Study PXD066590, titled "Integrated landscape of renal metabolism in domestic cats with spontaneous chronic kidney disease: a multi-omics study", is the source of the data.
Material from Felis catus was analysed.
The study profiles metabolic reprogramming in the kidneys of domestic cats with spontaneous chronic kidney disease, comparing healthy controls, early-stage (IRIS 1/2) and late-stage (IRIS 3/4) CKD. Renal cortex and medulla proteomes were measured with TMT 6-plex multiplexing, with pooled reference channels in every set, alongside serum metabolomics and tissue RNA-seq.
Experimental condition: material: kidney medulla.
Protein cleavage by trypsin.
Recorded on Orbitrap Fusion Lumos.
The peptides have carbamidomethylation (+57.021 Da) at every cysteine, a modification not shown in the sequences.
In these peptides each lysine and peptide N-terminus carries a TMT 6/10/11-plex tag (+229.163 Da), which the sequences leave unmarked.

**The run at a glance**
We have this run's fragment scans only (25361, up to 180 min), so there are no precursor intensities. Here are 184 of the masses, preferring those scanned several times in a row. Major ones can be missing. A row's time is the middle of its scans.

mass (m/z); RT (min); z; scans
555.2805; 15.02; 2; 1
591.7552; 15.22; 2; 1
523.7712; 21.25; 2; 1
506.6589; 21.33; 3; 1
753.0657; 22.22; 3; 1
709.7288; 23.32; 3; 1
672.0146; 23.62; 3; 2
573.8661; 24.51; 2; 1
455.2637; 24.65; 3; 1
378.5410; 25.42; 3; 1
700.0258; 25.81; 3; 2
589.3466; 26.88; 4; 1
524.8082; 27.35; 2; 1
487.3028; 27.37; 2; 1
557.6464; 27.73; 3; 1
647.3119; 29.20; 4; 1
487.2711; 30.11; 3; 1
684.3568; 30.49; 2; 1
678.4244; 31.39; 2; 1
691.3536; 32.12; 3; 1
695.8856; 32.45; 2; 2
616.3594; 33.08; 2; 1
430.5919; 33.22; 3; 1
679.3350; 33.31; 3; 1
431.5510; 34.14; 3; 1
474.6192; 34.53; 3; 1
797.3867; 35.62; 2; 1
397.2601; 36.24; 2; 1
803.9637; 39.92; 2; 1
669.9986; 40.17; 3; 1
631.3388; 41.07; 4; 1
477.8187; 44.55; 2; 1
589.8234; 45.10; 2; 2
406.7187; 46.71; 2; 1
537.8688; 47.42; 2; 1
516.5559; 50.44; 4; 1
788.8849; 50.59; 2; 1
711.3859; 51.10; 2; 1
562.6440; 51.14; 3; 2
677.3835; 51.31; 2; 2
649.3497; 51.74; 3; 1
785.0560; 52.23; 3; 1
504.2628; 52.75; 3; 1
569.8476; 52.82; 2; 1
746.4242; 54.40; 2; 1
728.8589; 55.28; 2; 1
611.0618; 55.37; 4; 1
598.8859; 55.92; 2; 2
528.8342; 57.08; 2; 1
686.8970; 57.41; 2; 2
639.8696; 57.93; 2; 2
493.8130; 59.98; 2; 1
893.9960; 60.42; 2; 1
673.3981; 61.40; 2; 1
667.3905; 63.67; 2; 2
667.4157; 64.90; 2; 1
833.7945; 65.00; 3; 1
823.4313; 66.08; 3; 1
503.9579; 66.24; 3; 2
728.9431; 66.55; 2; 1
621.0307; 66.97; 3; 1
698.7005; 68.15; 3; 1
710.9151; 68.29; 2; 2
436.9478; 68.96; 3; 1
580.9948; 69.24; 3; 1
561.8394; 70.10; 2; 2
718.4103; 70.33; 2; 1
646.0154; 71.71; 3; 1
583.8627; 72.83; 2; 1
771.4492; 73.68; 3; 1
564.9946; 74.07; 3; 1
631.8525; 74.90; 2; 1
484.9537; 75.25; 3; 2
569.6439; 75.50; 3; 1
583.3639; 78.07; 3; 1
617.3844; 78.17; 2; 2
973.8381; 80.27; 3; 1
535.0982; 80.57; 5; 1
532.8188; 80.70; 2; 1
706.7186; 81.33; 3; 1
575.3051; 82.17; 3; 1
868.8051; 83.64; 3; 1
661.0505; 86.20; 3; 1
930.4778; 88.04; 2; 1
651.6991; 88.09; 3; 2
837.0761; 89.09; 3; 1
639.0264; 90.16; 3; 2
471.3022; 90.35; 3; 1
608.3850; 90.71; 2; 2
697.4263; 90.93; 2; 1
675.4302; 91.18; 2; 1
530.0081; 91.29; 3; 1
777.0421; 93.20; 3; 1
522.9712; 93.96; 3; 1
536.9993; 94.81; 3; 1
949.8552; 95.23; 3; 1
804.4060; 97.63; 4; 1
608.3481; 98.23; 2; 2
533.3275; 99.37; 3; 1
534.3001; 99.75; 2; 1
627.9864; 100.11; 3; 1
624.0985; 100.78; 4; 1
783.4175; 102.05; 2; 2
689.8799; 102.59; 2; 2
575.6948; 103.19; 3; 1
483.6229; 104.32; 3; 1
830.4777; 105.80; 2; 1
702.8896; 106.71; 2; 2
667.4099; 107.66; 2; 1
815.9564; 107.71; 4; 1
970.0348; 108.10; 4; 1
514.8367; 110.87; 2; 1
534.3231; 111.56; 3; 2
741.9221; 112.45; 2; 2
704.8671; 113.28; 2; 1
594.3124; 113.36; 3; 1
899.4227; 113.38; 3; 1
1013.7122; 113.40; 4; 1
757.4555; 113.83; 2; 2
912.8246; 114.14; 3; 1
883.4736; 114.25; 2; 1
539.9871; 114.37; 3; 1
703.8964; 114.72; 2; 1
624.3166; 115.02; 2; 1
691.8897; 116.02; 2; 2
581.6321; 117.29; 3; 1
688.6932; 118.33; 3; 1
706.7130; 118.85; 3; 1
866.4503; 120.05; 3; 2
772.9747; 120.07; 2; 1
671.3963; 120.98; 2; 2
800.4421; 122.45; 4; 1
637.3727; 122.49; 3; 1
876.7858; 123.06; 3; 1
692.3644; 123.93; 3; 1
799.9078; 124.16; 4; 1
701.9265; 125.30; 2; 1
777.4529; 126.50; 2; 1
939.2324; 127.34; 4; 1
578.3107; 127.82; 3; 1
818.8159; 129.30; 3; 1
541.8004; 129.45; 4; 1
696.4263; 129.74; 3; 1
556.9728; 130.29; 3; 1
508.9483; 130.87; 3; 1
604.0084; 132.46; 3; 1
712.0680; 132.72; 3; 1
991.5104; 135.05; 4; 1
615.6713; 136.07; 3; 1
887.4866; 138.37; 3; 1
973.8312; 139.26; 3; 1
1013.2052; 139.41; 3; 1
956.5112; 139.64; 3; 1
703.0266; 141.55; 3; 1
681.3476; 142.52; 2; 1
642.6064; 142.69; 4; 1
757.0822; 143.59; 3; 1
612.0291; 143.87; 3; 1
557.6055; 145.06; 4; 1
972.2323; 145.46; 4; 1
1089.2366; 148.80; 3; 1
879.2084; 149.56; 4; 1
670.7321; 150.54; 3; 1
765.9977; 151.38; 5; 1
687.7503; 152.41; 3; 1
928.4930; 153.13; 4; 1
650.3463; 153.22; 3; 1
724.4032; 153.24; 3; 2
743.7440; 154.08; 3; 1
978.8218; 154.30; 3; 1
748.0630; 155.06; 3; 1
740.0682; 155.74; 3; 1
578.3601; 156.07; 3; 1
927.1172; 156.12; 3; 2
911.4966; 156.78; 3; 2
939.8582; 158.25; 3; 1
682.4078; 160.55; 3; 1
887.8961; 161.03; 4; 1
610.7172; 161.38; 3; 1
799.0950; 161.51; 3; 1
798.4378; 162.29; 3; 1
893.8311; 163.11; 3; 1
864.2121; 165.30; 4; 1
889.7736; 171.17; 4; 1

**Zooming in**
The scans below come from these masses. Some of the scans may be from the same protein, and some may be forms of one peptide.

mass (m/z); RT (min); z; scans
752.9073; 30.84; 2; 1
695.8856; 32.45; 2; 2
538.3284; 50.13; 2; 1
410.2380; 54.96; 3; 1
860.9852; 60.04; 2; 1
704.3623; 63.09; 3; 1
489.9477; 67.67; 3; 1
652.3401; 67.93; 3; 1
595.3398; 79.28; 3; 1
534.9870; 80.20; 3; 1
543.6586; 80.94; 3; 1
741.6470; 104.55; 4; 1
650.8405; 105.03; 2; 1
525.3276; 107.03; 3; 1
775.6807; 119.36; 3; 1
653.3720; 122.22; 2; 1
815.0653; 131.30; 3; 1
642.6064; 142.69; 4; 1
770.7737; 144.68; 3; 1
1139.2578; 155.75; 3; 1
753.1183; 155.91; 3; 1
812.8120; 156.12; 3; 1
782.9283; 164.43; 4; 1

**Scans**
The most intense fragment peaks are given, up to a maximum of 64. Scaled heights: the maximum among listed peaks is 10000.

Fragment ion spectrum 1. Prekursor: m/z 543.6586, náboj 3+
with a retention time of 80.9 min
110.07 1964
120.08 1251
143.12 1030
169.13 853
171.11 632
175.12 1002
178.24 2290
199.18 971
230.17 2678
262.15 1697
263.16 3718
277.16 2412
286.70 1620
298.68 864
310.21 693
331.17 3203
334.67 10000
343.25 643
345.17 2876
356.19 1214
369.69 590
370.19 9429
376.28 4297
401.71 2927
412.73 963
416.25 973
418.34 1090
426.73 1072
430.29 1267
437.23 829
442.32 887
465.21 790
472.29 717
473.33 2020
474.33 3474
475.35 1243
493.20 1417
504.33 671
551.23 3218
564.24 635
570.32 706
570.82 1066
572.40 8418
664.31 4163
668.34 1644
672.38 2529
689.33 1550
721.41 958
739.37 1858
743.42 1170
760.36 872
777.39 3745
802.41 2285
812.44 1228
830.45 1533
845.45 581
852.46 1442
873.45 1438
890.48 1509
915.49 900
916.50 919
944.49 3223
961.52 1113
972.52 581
Interpreted peaks:
ion	m/z
y1 +K	376.28
y2 +V	475.35
y3 +P	572.40
y3++	286.70
b4	672.38
b5 +A	743.42
b6 +S	830.45
b7 +N	944.49
b6-H2O	812.44
a7	916.50
int(LPV)	310.21
intact tag	230.17
Interpretation: ALEEASNLPVK [secure, 98%]
From: Aminopeptidase (ENPEP, A0ABI7YXB6)
Probable co-eluting peptide: WHDALLLCESR (3+, m/z 543.62): y1 175.12, y2 262.15, y4 551.23, y5 664.31, b3 668.34, b4 739.37, y6 777.39, b5 852.46, y7 890.48, y8 961.52

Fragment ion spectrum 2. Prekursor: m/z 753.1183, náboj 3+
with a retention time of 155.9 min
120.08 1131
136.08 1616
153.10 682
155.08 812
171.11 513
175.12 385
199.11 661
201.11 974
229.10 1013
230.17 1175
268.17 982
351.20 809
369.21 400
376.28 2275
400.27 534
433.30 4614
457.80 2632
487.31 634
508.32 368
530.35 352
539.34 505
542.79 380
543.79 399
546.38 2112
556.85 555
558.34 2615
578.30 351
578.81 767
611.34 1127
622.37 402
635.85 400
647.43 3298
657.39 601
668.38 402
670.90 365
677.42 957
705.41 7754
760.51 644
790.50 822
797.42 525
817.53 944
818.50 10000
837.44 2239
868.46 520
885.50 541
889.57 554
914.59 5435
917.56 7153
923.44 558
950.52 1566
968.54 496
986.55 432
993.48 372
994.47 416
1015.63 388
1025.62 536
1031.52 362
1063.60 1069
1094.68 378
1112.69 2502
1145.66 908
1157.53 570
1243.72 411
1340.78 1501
Interpreted peaks:
ion	m/z
y1 +K	376.28
y2 +G	433.30
y3 +L	546.38
y4 +T	647.43
y5 +L	760.51
y6 +G	817.53
y7 +P	914.59
y7++	457.80
y8 +T	1015.63
y8++	508.32
y9 +P	1112.69
y9++	556.85
y10 +M	1243.72
y10++	622.37
y11 +P	1340.78
y11++	670.90
b2 +GI	400.27
b3 +S	487.31
b4 +A	558.34
b5 +F	705.41
b6 +L	818.50
b7 +V	917.56
b9 +PM	1145.66
y9-H2O	1094.68
a4	530.35
a5	677.42
a6	790.50
a7	889.57
int(PG)	155.08
int(GL)	171.11
int(PT)	199.11
int(PM-CO)	201.11
int(PM)	229.10
int(PGL)	268.17
int(TPGL)	369.21
imm F	120.08
intact tag	230.17
Interpretation: GISAFLVPMPTPGLTLGK [secure, 99%]
From: short-chain acyl-CoA dehydrogenase (ACADS, A0ABI7YVR7)

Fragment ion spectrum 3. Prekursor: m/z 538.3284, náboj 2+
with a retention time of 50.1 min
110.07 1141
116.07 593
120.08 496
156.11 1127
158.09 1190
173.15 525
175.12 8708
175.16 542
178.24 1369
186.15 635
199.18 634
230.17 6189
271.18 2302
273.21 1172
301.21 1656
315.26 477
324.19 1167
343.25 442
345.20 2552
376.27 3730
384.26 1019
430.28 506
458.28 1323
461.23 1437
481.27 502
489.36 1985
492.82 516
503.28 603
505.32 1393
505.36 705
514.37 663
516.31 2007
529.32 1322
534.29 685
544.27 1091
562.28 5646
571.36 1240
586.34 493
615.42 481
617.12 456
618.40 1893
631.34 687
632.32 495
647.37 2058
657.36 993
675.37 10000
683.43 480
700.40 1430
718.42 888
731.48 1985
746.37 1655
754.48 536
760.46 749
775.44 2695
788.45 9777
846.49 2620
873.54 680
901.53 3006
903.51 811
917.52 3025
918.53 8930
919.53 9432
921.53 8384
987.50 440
Interpreted peaks:
ion	m/z
y1 +R	175.12
y4 +ILL	514.37
y5 +T	615.42
y6 +C	775.44
b1 +A	301.21
b2 +C	461.23
b3 +T	562.28
b4 +I	675.37
b5 +L	788.45
b6 +L	901.53
y1-NH3	158.09
y2-NH3	271.18
y3-NH3	384.26
b3-H2O	544.27
b4-H2O	657.36
a1	273.21
a3	534.29
a4	647.37
a5	760.46
a6	873.54
precursor-H2O++	529.32
intact tag	230.17
Interpretation: ACTILLR [secure, 99%]
From: T-complex protein 1 subunit gamma (CCT3, A0ABI7XF76)
Probable co-eluting peptide: LCENIAGHLK (3+, m/z 538.31): y1 376.27, y2 489.36, b2 503.28, b3 632.32, y4 683.43, b4 746.37, y5 754.48

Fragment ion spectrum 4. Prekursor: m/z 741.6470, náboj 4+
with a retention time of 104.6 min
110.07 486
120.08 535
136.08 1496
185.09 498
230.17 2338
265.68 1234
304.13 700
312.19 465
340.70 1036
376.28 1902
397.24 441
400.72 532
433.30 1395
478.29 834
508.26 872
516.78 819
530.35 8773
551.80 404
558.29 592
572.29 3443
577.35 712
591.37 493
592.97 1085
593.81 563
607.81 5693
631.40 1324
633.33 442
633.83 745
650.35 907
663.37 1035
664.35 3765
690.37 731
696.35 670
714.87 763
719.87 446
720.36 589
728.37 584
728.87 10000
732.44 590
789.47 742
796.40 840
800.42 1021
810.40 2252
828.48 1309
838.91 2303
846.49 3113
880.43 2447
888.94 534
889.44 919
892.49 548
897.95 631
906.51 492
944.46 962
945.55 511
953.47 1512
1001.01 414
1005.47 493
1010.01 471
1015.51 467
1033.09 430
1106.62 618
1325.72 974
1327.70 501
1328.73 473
Interpreted peaks:
ion	m/z
y1 +K	376.28
y2 +G	433.30
y3 +P	530.35
y3++	265.68
y4 +T	631.40
y5 +T	732.44
y6 +G	789.47
y7 +G	846.49
y8 +V	945.55
b4	663.37
b5 +H	800.42
b5++	400.72
b7 +SQ	1015.51
b7++	508.26
b8++ +Q	572.29
b9++ +A	607.81
b10 +L	1327.70
b10++	664.35
b11++ +E	728.87
b12++ +Y	810.40
b13++ +G	838.91
b14++ +T	889.44
b15++ +Q	953.47
b16++ +L	1010.01
y7-H2O	828.48
b2-H2O	397.24
b11-H2O++	719.87
b11-NH3++	720.36
b14-H2O++	880.43
b15-H2O++	944.46
b16-H2O++	1001.01
imm H	110.07
imm F	120.08
imm Y	136.08
intact tag	230.17
Interpretation: QGTFHSQQALEYGTQLVGGTTPGK [secure, 98%]
From: Succinate--CoA ligase [ADP/GDP-forming] subunit alpha, mitochondrial (SUCLG1, A0ABI7VZX1)

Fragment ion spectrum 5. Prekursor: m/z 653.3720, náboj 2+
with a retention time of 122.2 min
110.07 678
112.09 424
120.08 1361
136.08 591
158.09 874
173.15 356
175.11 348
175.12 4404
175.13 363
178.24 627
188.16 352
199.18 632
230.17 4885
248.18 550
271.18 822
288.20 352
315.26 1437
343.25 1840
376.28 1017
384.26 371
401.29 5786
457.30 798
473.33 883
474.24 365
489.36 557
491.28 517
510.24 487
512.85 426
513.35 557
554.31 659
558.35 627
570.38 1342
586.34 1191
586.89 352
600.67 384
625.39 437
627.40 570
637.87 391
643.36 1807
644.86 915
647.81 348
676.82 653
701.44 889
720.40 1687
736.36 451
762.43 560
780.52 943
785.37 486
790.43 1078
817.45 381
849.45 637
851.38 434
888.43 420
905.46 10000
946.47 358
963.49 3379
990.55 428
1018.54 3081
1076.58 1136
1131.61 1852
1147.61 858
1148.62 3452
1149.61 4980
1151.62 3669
Interpreted peaks:
ion	m/z
y1 +R	175.12
y2 +L	288.20
y3 +L	401.29
y6 +GFD	720.40
y7 +E	849.45
y8 +N	963.49
b1 +I	343.25
b2 +N	457.30
b3 +E	586.34
b4 +G	643.36
b5 +F	790.43
b6 +D	905.46
b7 +L	1018.54
y1-NH3	158.09
y2-NH3	271.18
y3-NH3	384.26
y8-NH3	946.47
b6-NH3	888.43
a1	315.26
a3	558.35
a5	762.43
a7	990.55
precursor-NH3++	644.86
imm R-NH3	112.09
imm F	120.08
intact tag	230.17
Interpretation: INEGFDLLR [secure, 99%]
From: alcohol dehydrogenase (ADH1C, A0ABI7ZWV5)

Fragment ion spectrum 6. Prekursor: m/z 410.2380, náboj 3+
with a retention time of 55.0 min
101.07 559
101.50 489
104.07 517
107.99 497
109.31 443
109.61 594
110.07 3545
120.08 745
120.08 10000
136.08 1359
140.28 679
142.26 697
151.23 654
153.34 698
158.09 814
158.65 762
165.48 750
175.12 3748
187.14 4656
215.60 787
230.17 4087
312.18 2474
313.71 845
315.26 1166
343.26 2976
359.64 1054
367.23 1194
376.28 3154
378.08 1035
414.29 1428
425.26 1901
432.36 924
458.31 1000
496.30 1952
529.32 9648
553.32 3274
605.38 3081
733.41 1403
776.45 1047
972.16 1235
Interpreted peaks:
ion	m/z
y1 +R	175.12
y2 +H	312.18
y3 +L	425.26
y4 +A	496.30
y5 +G	553.32
b1 +L	343.26
b2 +A	414.29
b3 +D	529.32
b5 +FG	733.41
y1-NH3	158.09
a1	315.26
imm H	110.07
imm F	120.08
intact tag	230.17
Interpretation: LADFGALHR [secure, 99%]
From: threonine--tRNA ligase (TARS2, A0ABI7ZS21)

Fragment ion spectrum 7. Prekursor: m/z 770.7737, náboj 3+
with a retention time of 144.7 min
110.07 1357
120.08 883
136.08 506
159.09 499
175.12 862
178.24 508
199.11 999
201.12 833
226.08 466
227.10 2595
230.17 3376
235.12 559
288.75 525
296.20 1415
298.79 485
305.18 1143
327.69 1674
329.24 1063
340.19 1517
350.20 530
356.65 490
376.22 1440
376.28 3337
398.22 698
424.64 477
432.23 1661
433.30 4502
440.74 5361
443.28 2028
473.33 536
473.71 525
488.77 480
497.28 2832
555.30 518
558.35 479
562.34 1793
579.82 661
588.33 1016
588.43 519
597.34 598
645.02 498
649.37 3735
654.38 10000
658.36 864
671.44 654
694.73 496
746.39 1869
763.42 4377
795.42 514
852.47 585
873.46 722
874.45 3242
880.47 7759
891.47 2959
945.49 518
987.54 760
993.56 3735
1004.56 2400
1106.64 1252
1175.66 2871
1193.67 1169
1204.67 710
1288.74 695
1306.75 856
Interpreted peaks:
ion	m/z
y1 +K	376.28
y2 +G	433.30
y3 +E	562.34
y4 +S	649.37
y5 +N	763.42
y6 +Q	891.47
y7 +L	1004.56
y9 +SL	1204.67
b1 +V	329.24
b2 +N	443.28
b4 +PN	654.38
b6 +PE	880.47
b7 +L	993.56
b8 +L	1106.64
b9 +S	1193.67
b10 +L	1306.75
y5-NH3	746.39
y6-H2O	873.46
y6-NH3	874.45
y7-NH3	987.54
b9-H2O	1175.66
b10-H2O	1288.74
a6	852.47
int(PE-CO)	199.11
int(LS)	201.12
int(PE)	227.10
int(PEL)	340.19
intact tag	230.17
Interpretation: VNPNPELLSLLQNSEGK [secure, 99%]
From: PDZ domain-containing protein (SYNPO2, A0ABI7XM53)

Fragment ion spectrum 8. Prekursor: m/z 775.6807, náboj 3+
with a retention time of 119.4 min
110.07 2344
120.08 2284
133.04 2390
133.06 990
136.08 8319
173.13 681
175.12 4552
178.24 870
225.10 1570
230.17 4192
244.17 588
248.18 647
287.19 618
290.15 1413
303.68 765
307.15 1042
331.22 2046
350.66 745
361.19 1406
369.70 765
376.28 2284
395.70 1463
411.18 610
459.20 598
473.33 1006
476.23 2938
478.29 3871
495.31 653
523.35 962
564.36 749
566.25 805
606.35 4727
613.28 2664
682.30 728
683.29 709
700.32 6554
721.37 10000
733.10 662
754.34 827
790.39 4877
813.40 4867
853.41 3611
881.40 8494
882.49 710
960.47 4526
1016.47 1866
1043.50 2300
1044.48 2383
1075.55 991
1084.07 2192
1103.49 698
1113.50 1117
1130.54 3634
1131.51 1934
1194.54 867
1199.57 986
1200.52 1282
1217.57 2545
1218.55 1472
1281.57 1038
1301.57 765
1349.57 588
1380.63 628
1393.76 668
Interpreted peaks:
ion	m/z
y1 +R	175.12
y2 +D	290.15
y3 +W	476.23
y4 +H	613.28
y4++	307.15
y5 +S	700.32
y5++	350.66
y6 +L	813.40
y7 +F	960.47
y9 +SM[Oxidation]	1194.54
y10 +S	1281.57
b1 +T	331.22
b2 +F	478.29
b3 +Q	606.35
b4 +D	721.37
b5 +C	881.40
b6 +Y	1044.48
y3-NH3	459.20
y5-H2O	682.30
y5-NH3	683.29
y8-CH4SO	1043.50
y9-CH4SO	1130.54
y10-CH4SO	1217.57
y11-CH4SO	1380.63
b7-H2O	1113.50
b8-H2O	1200.52
b9-CH4SO	1301.57
a5	853.41
a6	1016.47
int(SH)	225.10
int(SHW)	411.18
imm H	110.07
imm F	120.08
imm C(cam)	133.04
imm Y	136.08
intact tag	230.17
Interpretation: TFQDCYSSM[Oxidation]FLSHWDR [secure, 99%]
From: Enoyl-CoA hydratase, mitochondrial (A0ABI7X9J1)

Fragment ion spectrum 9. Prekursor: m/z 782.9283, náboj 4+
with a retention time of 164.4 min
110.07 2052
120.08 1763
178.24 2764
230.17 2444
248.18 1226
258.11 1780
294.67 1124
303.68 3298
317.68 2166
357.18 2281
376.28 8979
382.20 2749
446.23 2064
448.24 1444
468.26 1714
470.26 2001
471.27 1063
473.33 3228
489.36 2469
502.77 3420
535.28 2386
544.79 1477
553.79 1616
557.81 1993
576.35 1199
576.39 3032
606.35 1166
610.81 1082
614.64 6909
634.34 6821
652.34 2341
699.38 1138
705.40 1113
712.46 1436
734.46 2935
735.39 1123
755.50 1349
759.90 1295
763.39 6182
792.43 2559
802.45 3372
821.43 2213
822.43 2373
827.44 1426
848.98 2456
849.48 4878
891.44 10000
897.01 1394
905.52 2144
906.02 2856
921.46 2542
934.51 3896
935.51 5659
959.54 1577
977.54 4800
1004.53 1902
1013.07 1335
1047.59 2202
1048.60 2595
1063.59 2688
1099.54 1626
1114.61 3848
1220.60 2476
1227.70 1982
Interpreted peaks:
ion	m/z
y1 +K	376.28
y2 +I	489.36
y3 +S	576.39
y5 +GT	734.46
y6 +D	849.48
y8 +GA	977.54
y9 +H	1114.61
y9++	557.81
y10 +L	1227.70
y13++ +NEI	792.43
y14++ +I	848.98
y15++ +L	905.52
b2 +AM[Oxidation]	448.24
b3 +S	535.28
b4 +V	634.34
b5 +E	763.39
b6 +Q	891.44
b7 +L	1004.53
b9 +TD	1220.60
y8-H2O	959.54
y15-NH3++	897.01
b5-CH4SO	699.38
b6-CH4SO	827.44
a4	606.35
a5	735.39
int(EQ)	258.11
int(VEQ)	357.18
int(VEQL)	470.26
imm H	110.07
intact tag	230.17
y15++ isotope	906.02
Interpretation: AM[Oxidation]SVEQLTDVLINEILHGADGTSIK [secure, 99%]
From: N-acetyltaurine hydrolase (PTER, A0ABI7YS32)

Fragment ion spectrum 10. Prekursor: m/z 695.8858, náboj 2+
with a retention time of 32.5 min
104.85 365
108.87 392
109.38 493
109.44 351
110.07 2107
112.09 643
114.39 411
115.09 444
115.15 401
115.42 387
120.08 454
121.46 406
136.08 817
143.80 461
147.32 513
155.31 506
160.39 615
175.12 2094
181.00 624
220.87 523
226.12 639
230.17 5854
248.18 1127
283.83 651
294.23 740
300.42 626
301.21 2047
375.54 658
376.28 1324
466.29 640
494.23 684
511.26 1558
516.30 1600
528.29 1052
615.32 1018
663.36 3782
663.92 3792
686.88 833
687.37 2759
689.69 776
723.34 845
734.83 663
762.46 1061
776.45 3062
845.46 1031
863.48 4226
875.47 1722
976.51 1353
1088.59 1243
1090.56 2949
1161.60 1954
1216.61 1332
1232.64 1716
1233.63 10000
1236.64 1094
Interpreted peaks:
ion	m/z
y1 +R	175.12
y5	615.32
y7 +FI	875.47
y8 +T	976.51
y9 +N	1090.56
b1 +A	301.21
b3 +NT	516.30
b4 +F	663.36
b5 +I	776.45
b6 +S	863.48
b8 +PQ	1088.59
y4-NH3	511.26
b6-H2O	845.46
precursor-H2O++	686.88
precursor-NH3++	687.37
int(PQ)	226.12
imm R-NH3	112.09
imm F	120.08
intact tag	230.17
Interpretation: ANTFISPQQR [secure, 99%]
From: Matrix Gla protein (MGP, A0ABI7ZVR7)

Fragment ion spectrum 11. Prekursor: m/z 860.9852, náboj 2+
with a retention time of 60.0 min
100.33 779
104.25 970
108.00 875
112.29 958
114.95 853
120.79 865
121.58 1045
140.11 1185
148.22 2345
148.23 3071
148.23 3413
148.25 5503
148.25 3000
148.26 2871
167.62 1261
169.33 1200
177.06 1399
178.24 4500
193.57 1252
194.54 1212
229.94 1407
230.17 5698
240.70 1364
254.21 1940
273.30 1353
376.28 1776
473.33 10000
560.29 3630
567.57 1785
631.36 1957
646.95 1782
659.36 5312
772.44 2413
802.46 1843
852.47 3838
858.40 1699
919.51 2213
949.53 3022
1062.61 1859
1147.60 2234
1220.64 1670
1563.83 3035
Interpreted peaks:
ion	m/z
y1 +K	376.28
y2 +P	473.33
y5 +NNT	802.46
y6 +F	949.53
y7 +I	1062.61
b3 +ENS	560.29
b4 +V	659.36
b5 +I	772.44
b6 +F	919.51
b8 +NN	1147.60
a4	631.36
precursor-NH3++	852.47
intact tag	230.17
Interpretation: ENSVIFNNTPK [secure, 99%]
From: Dimethylaniline monooxygenase [N-oxide-forming] (FMO1, A0ABI7WAA9)

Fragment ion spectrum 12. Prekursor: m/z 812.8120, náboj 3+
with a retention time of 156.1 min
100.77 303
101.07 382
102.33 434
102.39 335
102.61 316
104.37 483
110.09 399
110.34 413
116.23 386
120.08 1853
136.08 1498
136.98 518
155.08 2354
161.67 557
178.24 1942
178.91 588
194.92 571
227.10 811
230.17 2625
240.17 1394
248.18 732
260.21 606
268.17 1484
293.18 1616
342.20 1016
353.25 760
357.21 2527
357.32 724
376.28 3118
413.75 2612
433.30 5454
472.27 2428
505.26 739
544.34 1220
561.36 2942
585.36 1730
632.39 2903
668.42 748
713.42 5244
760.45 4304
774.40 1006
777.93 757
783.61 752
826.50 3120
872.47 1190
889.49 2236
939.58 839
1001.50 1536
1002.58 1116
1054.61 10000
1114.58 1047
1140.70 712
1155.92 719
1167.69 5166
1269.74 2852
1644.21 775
Interpreted peaks:
ion	m/z
y1 +K	376.28
y2 +G	433.30
y3 +Q	561.36
y4 +A	632.39
y6 +GA	760.45
y7 +E	889.49
y8 +I	1002.58
y11 +PGI	1269.74
b3 +GAN	472.27
b4 +I	585.36
b5 +Q	713.42
b6 +L	826.50
b7 +L	939.58
b8 +D	1054.61
b9 +L	1167.69
y7-NH3	872.47
int(PG)	155.08
int(LPG)	268.17
int(LLD)	342.20
imm Q	101.07
intact tag	230.17
Interpretation: GANIQLLDLPGIIEGAAQGK [secure, 99%]
From: OBG-type G domain-containing protein (DRG2, A0ABI8A7S1)

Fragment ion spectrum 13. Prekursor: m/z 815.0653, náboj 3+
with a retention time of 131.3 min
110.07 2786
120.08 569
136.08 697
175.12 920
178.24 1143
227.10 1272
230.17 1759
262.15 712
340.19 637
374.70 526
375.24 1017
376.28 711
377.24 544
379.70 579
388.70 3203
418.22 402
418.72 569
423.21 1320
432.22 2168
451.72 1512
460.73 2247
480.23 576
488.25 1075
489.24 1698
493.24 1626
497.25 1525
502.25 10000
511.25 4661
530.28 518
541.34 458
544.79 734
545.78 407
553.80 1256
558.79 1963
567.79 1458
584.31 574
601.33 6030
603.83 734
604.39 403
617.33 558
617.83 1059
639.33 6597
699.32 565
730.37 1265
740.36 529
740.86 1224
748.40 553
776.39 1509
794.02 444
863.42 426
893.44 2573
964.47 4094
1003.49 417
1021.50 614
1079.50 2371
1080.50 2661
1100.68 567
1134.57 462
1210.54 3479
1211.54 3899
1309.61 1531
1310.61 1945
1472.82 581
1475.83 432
Interpreted peaks:
ion	m/z
y1 +R	175.12
y2 +S	262.15
y3 +I	375.24
y5 +PE	601.33
y6 +E	730.37
y7 +Y	893.44
y8 +A	964.47
y9 +D	1079.50
y10 +M	1210.54
y11 +V	1309.61
b1 +F	377.24
b3 +FD	639.33
b4 +H	776.39
b4++	388.70
b5 +S	863.42
b5++	432.22
b6++ +G	460.73
b7 +T	1021.50
b7++	511.25
b8 +L	1134.57
b8++	567.79
b9++ +V	617.33
b11++ +MD	740.36
y5-NH3	584.31
b4-H2O++	379.70
b5-H2O++	423.21
b6-H2O++	451.72
b7-H2O	1003.49
b7-H2O++	502.25
b8-H2O++	558.79
a4	748.40
int(EP)	227.10
int(PEI)	340.19
imm H	110.07
imm F	120.08
imm Y	136.08
intact tag	230.17
y9 isotope	1080.50
y10 isotope	1211.54
y11 isotope	1310.61
Interpretation: FFDHSGTLVMDAYEPEISR [secure, 99%]
From: Signal peptidase complex subunit 2 (SPCS2, A0ABI7Z4Q2)

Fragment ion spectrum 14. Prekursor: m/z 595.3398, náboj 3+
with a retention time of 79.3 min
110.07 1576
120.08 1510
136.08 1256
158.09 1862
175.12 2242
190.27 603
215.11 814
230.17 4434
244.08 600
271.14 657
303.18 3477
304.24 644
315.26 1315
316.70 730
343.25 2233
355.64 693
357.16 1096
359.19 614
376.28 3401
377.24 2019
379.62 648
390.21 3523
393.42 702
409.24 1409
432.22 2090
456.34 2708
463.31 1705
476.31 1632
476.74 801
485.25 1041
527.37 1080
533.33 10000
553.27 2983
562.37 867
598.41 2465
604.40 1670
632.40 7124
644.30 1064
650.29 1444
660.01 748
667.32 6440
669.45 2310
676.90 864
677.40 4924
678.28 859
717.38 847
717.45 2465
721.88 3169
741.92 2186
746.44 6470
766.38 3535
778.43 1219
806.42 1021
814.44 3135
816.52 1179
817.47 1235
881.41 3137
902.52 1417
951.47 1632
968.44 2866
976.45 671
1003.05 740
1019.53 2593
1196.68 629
Interpreted peaks:
ion	m/z
y1 +R	175.12
y2 +Q	303.18
y3 +E	432.22
y5 +PD	644.30
b1 +I	343.25
b2 +L	456.34
b3 +A	527.37
b4 +A	598.41
b5 +A	669.45
b6 +F	816.52
b11++	676.90
y1-NH3	158.09
y8-NH3	951.47
a1	315.26
imm F	120.08
intact tag	230.17
Interpretation: ILAAAFPARPDEQR [secure, 99%]
From: Tensin 2 (TNS2, A0ABI8AMF4)

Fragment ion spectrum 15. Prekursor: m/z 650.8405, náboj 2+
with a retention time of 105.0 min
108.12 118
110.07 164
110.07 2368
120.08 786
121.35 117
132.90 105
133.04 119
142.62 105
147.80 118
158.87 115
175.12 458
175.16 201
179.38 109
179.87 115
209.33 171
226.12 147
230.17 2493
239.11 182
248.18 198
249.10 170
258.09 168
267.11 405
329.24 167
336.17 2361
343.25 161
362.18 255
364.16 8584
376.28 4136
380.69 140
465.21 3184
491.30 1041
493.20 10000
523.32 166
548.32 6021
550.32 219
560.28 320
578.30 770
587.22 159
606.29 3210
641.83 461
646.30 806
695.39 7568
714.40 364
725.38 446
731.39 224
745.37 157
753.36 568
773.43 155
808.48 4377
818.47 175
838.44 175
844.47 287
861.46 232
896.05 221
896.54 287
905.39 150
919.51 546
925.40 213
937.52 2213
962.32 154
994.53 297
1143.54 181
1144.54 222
Interpreted peaks: no ion series assigned
Interpretation: unassigned

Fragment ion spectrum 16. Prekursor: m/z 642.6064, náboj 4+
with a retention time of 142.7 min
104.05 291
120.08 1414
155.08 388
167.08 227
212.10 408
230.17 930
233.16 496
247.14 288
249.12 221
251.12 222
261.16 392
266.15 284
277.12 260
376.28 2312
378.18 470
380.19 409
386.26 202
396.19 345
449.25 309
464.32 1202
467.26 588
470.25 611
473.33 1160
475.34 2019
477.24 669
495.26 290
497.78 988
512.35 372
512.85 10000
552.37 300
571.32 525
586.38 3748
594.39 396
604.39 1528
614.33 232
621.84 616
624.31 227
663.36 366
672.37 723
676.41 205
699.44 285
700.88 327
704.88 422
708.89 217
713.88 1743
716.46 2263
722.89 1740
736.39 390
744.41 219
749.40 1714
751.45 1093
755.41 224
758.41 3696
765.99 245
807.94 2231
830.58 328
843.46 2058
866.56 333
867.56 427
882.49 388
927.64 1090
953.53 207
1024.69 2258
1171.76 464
Interpreted peaks:
ion	m/z
y1 +K	376.28
y2 +V	475.34
y3 +E	604.39
y4 +F	751.45
y5 +M	882.49
y6 +A	953.53
b4++	497.78
b5++ +F	571.32
b6++ +T	621.84
b7++ +T	672.37
b8++ +T	722.89
b9++ +A	758.41
b10++ +V	807.94
b11++ +A	843.46
b9-H2O++	749.40
int(FT)	249.12
int(FE)	277.12
imm M	104.05
imm F	120.08
intact tag	230.17
Interpretation: YKEDFTTTAVAMFEVK [secure, 99%]
From: Anaphylatoxin-like domain-containing protein (A0ABI7X0R5)

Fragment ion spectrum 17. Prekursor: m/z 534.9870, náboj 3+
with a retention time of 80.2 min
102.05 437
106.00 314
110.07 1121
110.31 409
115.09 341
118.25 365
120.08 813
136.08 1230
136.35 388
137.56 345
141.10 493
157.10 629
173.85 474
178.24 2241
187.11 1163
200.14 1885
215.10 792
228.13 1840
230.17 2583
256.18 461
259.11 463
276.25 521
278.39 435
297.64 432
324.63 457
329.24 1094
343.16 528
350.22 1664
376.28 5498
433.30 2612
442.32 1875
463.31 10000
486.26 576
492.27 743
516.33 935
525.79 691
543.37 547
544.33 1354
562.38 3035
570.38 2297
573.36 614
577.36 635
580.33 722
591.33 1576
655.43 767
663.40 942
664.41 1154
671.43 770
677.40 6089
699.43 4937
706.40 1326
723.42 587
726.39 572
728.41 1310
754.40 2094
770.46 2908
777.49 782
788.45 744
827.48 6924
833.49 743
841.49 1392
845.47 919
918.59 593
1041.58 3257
Interpreted peaks:
ion	m/z
y1 +K	376.28
y2 +S	463.31
y3 +V	562.38
y4 +D	677.40
y6 +GV	833.49
b1 +V	329.24
b2 +L	442.32
b3 +Q	570.38
b4 +E	699.43
b5 +A	770.46
b6 +G	827.48
b8 +VD	1041.58
a4	671.43
int(GV)	157.10
int(VS)	187.11
int(VD)	215.10
int(AGV)	228.13
int(AGVD)	343.16
imm E	102.05
intact tag	230.17
Interpretation: VLQEAGVDVSK [secure, 99%]
From: N-acetyltaurine hydrolase (PTER, A0ABI7YS32)

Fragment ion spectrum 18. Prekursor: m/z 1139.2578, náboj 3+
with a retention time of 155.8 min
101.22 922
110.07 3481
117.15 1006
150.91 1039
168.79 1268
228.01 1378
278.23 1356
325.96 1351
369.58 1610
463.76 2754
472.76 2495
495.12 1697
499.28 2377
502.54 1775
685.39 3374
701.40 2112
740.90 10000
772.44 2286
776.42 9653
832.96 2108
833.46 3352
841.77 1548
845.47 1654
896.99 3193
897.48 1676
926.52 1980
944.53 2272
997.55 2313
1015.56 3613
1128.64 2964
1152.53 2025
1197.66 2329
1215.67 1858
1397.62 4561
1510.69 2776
Interpreted peaks:
ion	m/z
y10	1152.53
y13 +GGM	1397.62
y14 +L	1510.69
b5	701.40
b6 +A	772.44
b8 +AT	944.53
b9 +A	1015.56
b10 +I	1128.64
b11 +S	1215.67
b13++ +HQ	740.90
b14++ +A	776.42
b15++ +I	832.96
b16++ +Q	896.99
b8-H2O	926.52
b9-H2O	997.55
b11-H2O	1197.66
imm H	110.07
b15++ isotope	833.46
Interpretation: LAASEAATAISHQAIQILGGMGYVTEMPAER [probable, 90%]
From: short-chain acyl-CoA dehydrogenase (ACADS, A0ABI7YVR7)

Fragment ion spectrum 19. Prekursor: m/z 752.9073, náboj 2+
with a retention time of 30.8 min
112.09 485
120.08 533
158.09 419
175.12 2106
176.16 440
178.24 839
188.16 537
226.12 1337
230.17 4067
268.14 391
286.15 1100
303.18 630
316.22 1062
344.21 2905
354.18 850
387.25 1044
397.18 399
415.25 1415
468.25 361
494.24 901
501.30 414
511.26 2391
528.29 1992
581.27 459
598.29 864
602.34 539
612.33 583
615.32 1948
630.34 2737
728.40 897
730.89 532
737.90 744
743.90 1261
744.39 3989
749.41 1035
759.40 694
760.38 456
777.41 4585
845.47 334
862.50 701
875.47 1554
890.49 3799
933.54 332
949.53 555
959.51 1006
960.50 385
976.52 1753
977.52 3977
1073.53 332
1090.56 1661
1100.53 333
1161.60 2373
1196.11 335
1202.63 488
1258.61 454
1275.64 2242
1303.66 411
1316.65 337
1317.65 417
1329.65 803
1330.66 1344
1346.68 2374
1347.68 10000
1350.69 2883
Relative to scan 10, the neutral mass is about 114.04 Da heavier. Recurring here: scan 10's y1, y5, y7, y8 and y9. Moved by the same mass: scan 10's b1 to 415.25 (b2 here), b3 to 630.34 (b4 here), b4 to 777.41 (b5 here), b5 to 890.49 (b6 here), b6 to 977.52 (b7 here).
Interpreted peaks:
ion	m/z
y1 +R	175.12
y2 +Q	303.18
y4 +PQ	528.29
y5 +S	615.32
y6 +I	728.40
y7 +F	875.47
y8 +T	976.52
y9 +N	1090.56
y10 +A	1161.60
b1 +N	344.21
b2 +A	415.25
b4 +NT	630.34
b5 +F	777.41
b6 +I	890.49
b7 +S	977.52
b9 +PQ	1202.63
y1-NH3	158.09
y2-NH3	286.15
y4-NH3	511.26
y5-NH3	598.29
y9-NH3	1073.53
b4-H2O	612.33
b5-H2O	759.40
b5-NH3	760.38
b7-H2O	959.51
b7-NH3	960.50
a1	316.22
a2	387.25
a3	501.30
a4	602.34
a5	749.41
a6	862.50
a7	949.53
precursor-H2O++	743.90
precursor-NH3++	744.39
int(PQ)	226.12
int(PQQ)	354.18
imm R-NH3	112.09
imm F	120.08
intact tag	230.17
Interpretation: NANTFISPQQR [secure, 99%]
From: Matrix Gla protein (MGP, A0ABI7ZVR7)

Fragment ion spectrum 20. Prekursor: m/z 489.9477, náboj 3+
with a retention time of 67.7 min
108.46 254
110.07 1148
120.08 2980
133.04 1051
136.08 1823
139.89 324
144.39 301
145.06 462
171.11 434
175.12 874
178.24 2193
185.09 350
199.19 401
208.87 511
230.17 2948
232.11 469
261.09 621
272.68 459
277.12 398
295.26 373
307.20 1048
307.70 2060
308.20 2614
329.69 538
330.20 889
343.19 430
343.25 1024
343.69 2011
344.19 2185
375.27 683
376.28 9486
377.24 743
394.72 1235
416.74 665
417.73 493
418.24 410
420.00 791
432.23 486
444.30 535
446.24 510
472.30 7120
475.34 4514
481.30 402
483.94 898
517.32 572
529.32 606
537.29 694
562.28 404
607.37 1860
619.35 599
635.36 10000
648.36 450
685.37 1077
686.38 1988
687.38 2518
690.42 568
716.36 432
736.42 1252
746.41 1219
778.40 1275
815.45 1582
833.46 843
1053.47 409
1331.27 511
Interpreted peaks:
ion	m/z
y1 +K	376.28
y2 +V	475.34
y4 +TC	736.42
b1 +L	343.25
b2 +E	472.30
b3 +Y	635.36
b5 +PT	833.46
b5-H2O	815.45
a2	444.30
a3	607.37
precursor-H2O+++	483.94
imm C(cam)	133.04
imm Y	136.08
intact tag	230.17
Interpretation: LEYPTCVK [secure, 99%]
From: Sushi domain-containing protein (LOC101085428, A0ABI7WAM4)

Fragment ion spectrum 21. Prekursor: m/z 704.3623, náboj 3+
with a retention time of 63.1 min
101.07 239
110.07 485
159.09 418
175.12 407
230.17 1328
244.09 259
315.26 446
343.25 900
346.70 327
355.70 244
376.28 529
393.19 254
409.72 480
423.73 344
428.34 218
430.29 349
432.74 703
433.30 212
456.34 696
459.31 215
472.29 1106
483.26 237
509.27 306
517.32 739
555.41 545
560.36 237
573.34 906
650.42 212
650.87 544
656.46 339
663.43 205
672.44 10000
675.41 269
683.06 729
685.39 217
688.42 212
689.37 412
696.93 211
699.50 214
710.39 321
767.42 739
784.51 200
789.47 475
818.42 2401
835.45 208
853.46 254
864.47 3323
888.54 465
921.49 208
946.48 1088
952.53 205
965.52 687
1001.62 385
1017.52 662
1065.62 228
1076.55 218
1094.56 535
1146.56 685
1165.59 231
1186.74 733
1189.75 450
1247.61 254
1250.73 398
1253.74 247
Interpreted peaks:
ion	m/z
y1 +R	175.12
y4 +PSL	472.29
y5 +T	573.34
y6 +H	710.39
y6++	355.70
y7 +G	767.42
y8 +P	864.47
y8++	432.74
y9 +T	965.52
y9++	483.26
y10 +E	1094.56
y11 +A	1165.59
b1 +L	343.25
b2 +S	430.29
b3 +S	517.32
b5 +WD	818.42
b6 +Q	946.48
b7 +A	1017.52
b8 +E	1146.56
b9 +T	1247.61
y6-H2O++	346.70
y8-H2O++	423.73
y10-H2O	1076.55
b4-H2O	685.39
a1	315.26
int(DQ)	244.09
int(TPGH)	393.19
imm Q	101.07
imm H	110.07
imm W	159.09
intact tag	230.17
Interpretation: LSSWDQAETPGHTPSLR [secure, 99%]
From: Splicing factor 3b subunit 1 (SF3B1, A0ABI7YAB4)

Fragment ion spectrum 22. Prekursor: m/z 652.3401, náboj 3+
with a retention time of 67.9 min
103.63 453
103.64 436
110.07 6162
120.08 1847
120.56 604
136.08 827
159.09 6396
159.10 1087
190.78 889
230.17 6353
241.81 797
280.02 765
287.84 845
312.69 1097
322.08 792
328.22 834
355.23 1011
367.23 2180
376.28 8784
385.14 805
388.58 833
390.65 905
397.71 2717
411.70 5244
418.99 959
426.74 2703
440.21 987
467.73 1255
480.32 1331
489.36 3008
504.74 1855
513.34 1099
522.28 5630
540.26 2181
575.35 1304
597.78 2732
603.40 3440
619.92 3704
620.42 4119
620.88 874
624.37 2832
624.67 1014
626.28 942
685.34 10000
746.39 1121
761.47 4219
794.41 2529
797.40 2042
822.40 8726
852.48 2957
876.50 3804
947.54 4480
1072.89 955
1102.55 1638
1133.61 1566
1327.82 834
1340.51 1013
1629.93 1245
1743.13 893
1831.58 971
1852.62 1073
Interpreted peaks:
ion	m/z
y1 +K	376.28
y2 +I	489.36
y3 +N	603.40
y5 +GT	761.47
y6 +D	876.50
y7 +A	947.54
y8 +W	1133.61
b2 +YE	522.28
b3 +Y	685.34
b4 +H	822.40
b4++	411.70
b5++ +W	504.74
b6++ +A	540.26
b7++ +D	597.78
b8++ +G	626.28
a4	794.41
imm H	110.07
imm Y	136.08
imm W	159.09
intact tag	230.17
Interpretation: YEYHWADGTNIK [secure, 99%]
From: MOB kinase activator 1B (MOB1B, A0ABI7X7R4)

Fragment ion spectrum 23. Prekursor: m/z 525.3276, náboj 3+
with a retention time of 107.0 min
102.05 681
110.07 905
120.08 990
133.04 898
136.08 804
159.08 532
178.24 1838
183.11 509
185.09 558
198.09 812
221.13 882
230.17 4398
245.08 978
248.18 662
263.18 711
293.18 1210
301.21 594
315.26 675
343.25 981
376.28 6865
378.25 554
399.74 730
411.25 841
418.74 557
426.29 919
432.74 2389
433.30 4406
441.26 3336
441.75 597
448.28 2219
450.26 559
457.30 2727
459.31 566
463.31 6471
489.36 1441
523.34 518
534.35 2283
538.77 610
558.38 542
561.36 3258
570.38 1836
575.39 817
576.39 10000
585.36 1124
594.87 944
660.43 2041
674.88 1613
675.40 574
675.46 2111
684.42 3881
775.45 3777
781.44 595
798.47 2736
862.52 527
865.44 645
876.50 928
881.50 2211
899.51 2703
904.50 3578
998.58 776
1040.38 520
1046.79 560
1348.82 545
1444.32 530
Interpreted peaks:
ion	m/z
y1 +K	376.28
y2 +S	463.31
y3 +L	576.39
y4 +V	675.46
y9+++	411.25
b1 +L	343.25
b2 +N	457.30
b3 +L	570.38
b4 +N	684.42
b5 +N	798.47
b6 +T	899.51
b7 +V	998.58
y3-H2O	558.38
b5-NH3	781.44
b6-H2O	881.50
a1	315.26
intact tag	230.17
Interpretation: LNLNNTVLSK [secure, 99%]
From: Glutamate--tRNA ligase (EPRS1, A0ABI7W2Q3)

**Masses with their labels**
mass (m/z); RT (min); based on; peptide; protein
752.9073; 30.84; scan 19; NANTFISPQQR; MGP
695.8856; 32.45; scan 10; ANTFISPQQR; MGP
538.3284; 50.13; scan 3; ACTILLR; CCT3
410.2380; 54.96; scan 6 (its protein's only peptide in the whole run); LADFGALHR; TARS2 (rests on one peptide)
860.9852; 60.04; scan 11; ENSVIFNNTPK; FMO1
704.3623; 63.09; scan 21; LSSWDQAETPGHTPSLR; SF3B1
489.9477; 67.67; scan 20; LEYPTCVK; Sushi domain-containing protein (A0ABI7WAM4)
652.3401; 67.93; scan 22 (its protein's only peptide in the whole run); YEYHWADGTNIK; MOB1B (rests on one peptide)
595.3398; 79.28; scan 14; ILAAAFPARPDEQR; TNS2
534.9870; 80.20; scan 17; VLQEAGVDVSK; PTER
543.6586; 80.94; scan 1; ALEEASNLPVK; ENPEP
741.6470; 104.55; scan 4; QGTFHSQQALEYGTQLVGGTTPGK; SUCLG1
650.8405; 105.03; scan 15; not assigned; -
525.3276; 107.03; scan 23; LNLNNTVLSK; EPRS1
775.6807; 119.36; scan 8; TFQDCYSSM[Oxidation]FLSHWDR; Enoyl-CoA hydratase, mitochondrial (A0ABI7X9J1)
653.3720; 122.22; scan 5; INEGFDLLR; ADH1C
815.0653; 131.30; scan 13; FFDHSGTLVMDAYEPEISR; SPCS2
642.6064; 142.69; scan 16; YKEDFTTTAVAMFEVK; Anaphylatoxin-like domain-containing protein (A0ABI7X0R5)
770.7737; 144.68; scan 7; VNPNPELLSLLQNSEGK; SYNPO2
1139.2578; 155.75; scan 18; LAASEAATAISHQAIQILGGMGYVTEMPAER; ACADS
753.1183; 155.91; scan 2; GISAFLVPMPTPGLTLGK; ACADS
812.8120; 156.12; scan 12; GANIQLLDLPGIIEGAAQGK; DRG2
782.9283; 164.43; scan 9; AM[Oxidation]SVEQLTDVLINEILHGADGTSIK; PTER

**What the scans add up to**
- Scans 2 and 18: 2 peptides of short-chain acyl-CoA dehydrogenase (ACADS, A0ABI7YVR7). These scans cover residues 209-226 and 350-380 of its 412 residues.
- Scans 9 and 17: 2 peptides of N-acetyltaurine hydrolase (PTER, A0ABI7YS32). These scans cover residues 154-178 and 230-240 of its 364 residues.
- Scans 10 and 19: 2 peptides of Matrix Gla protein (MGP, A0ABI7ZVR7). These scans cover residues 151-161 of its 215 residues.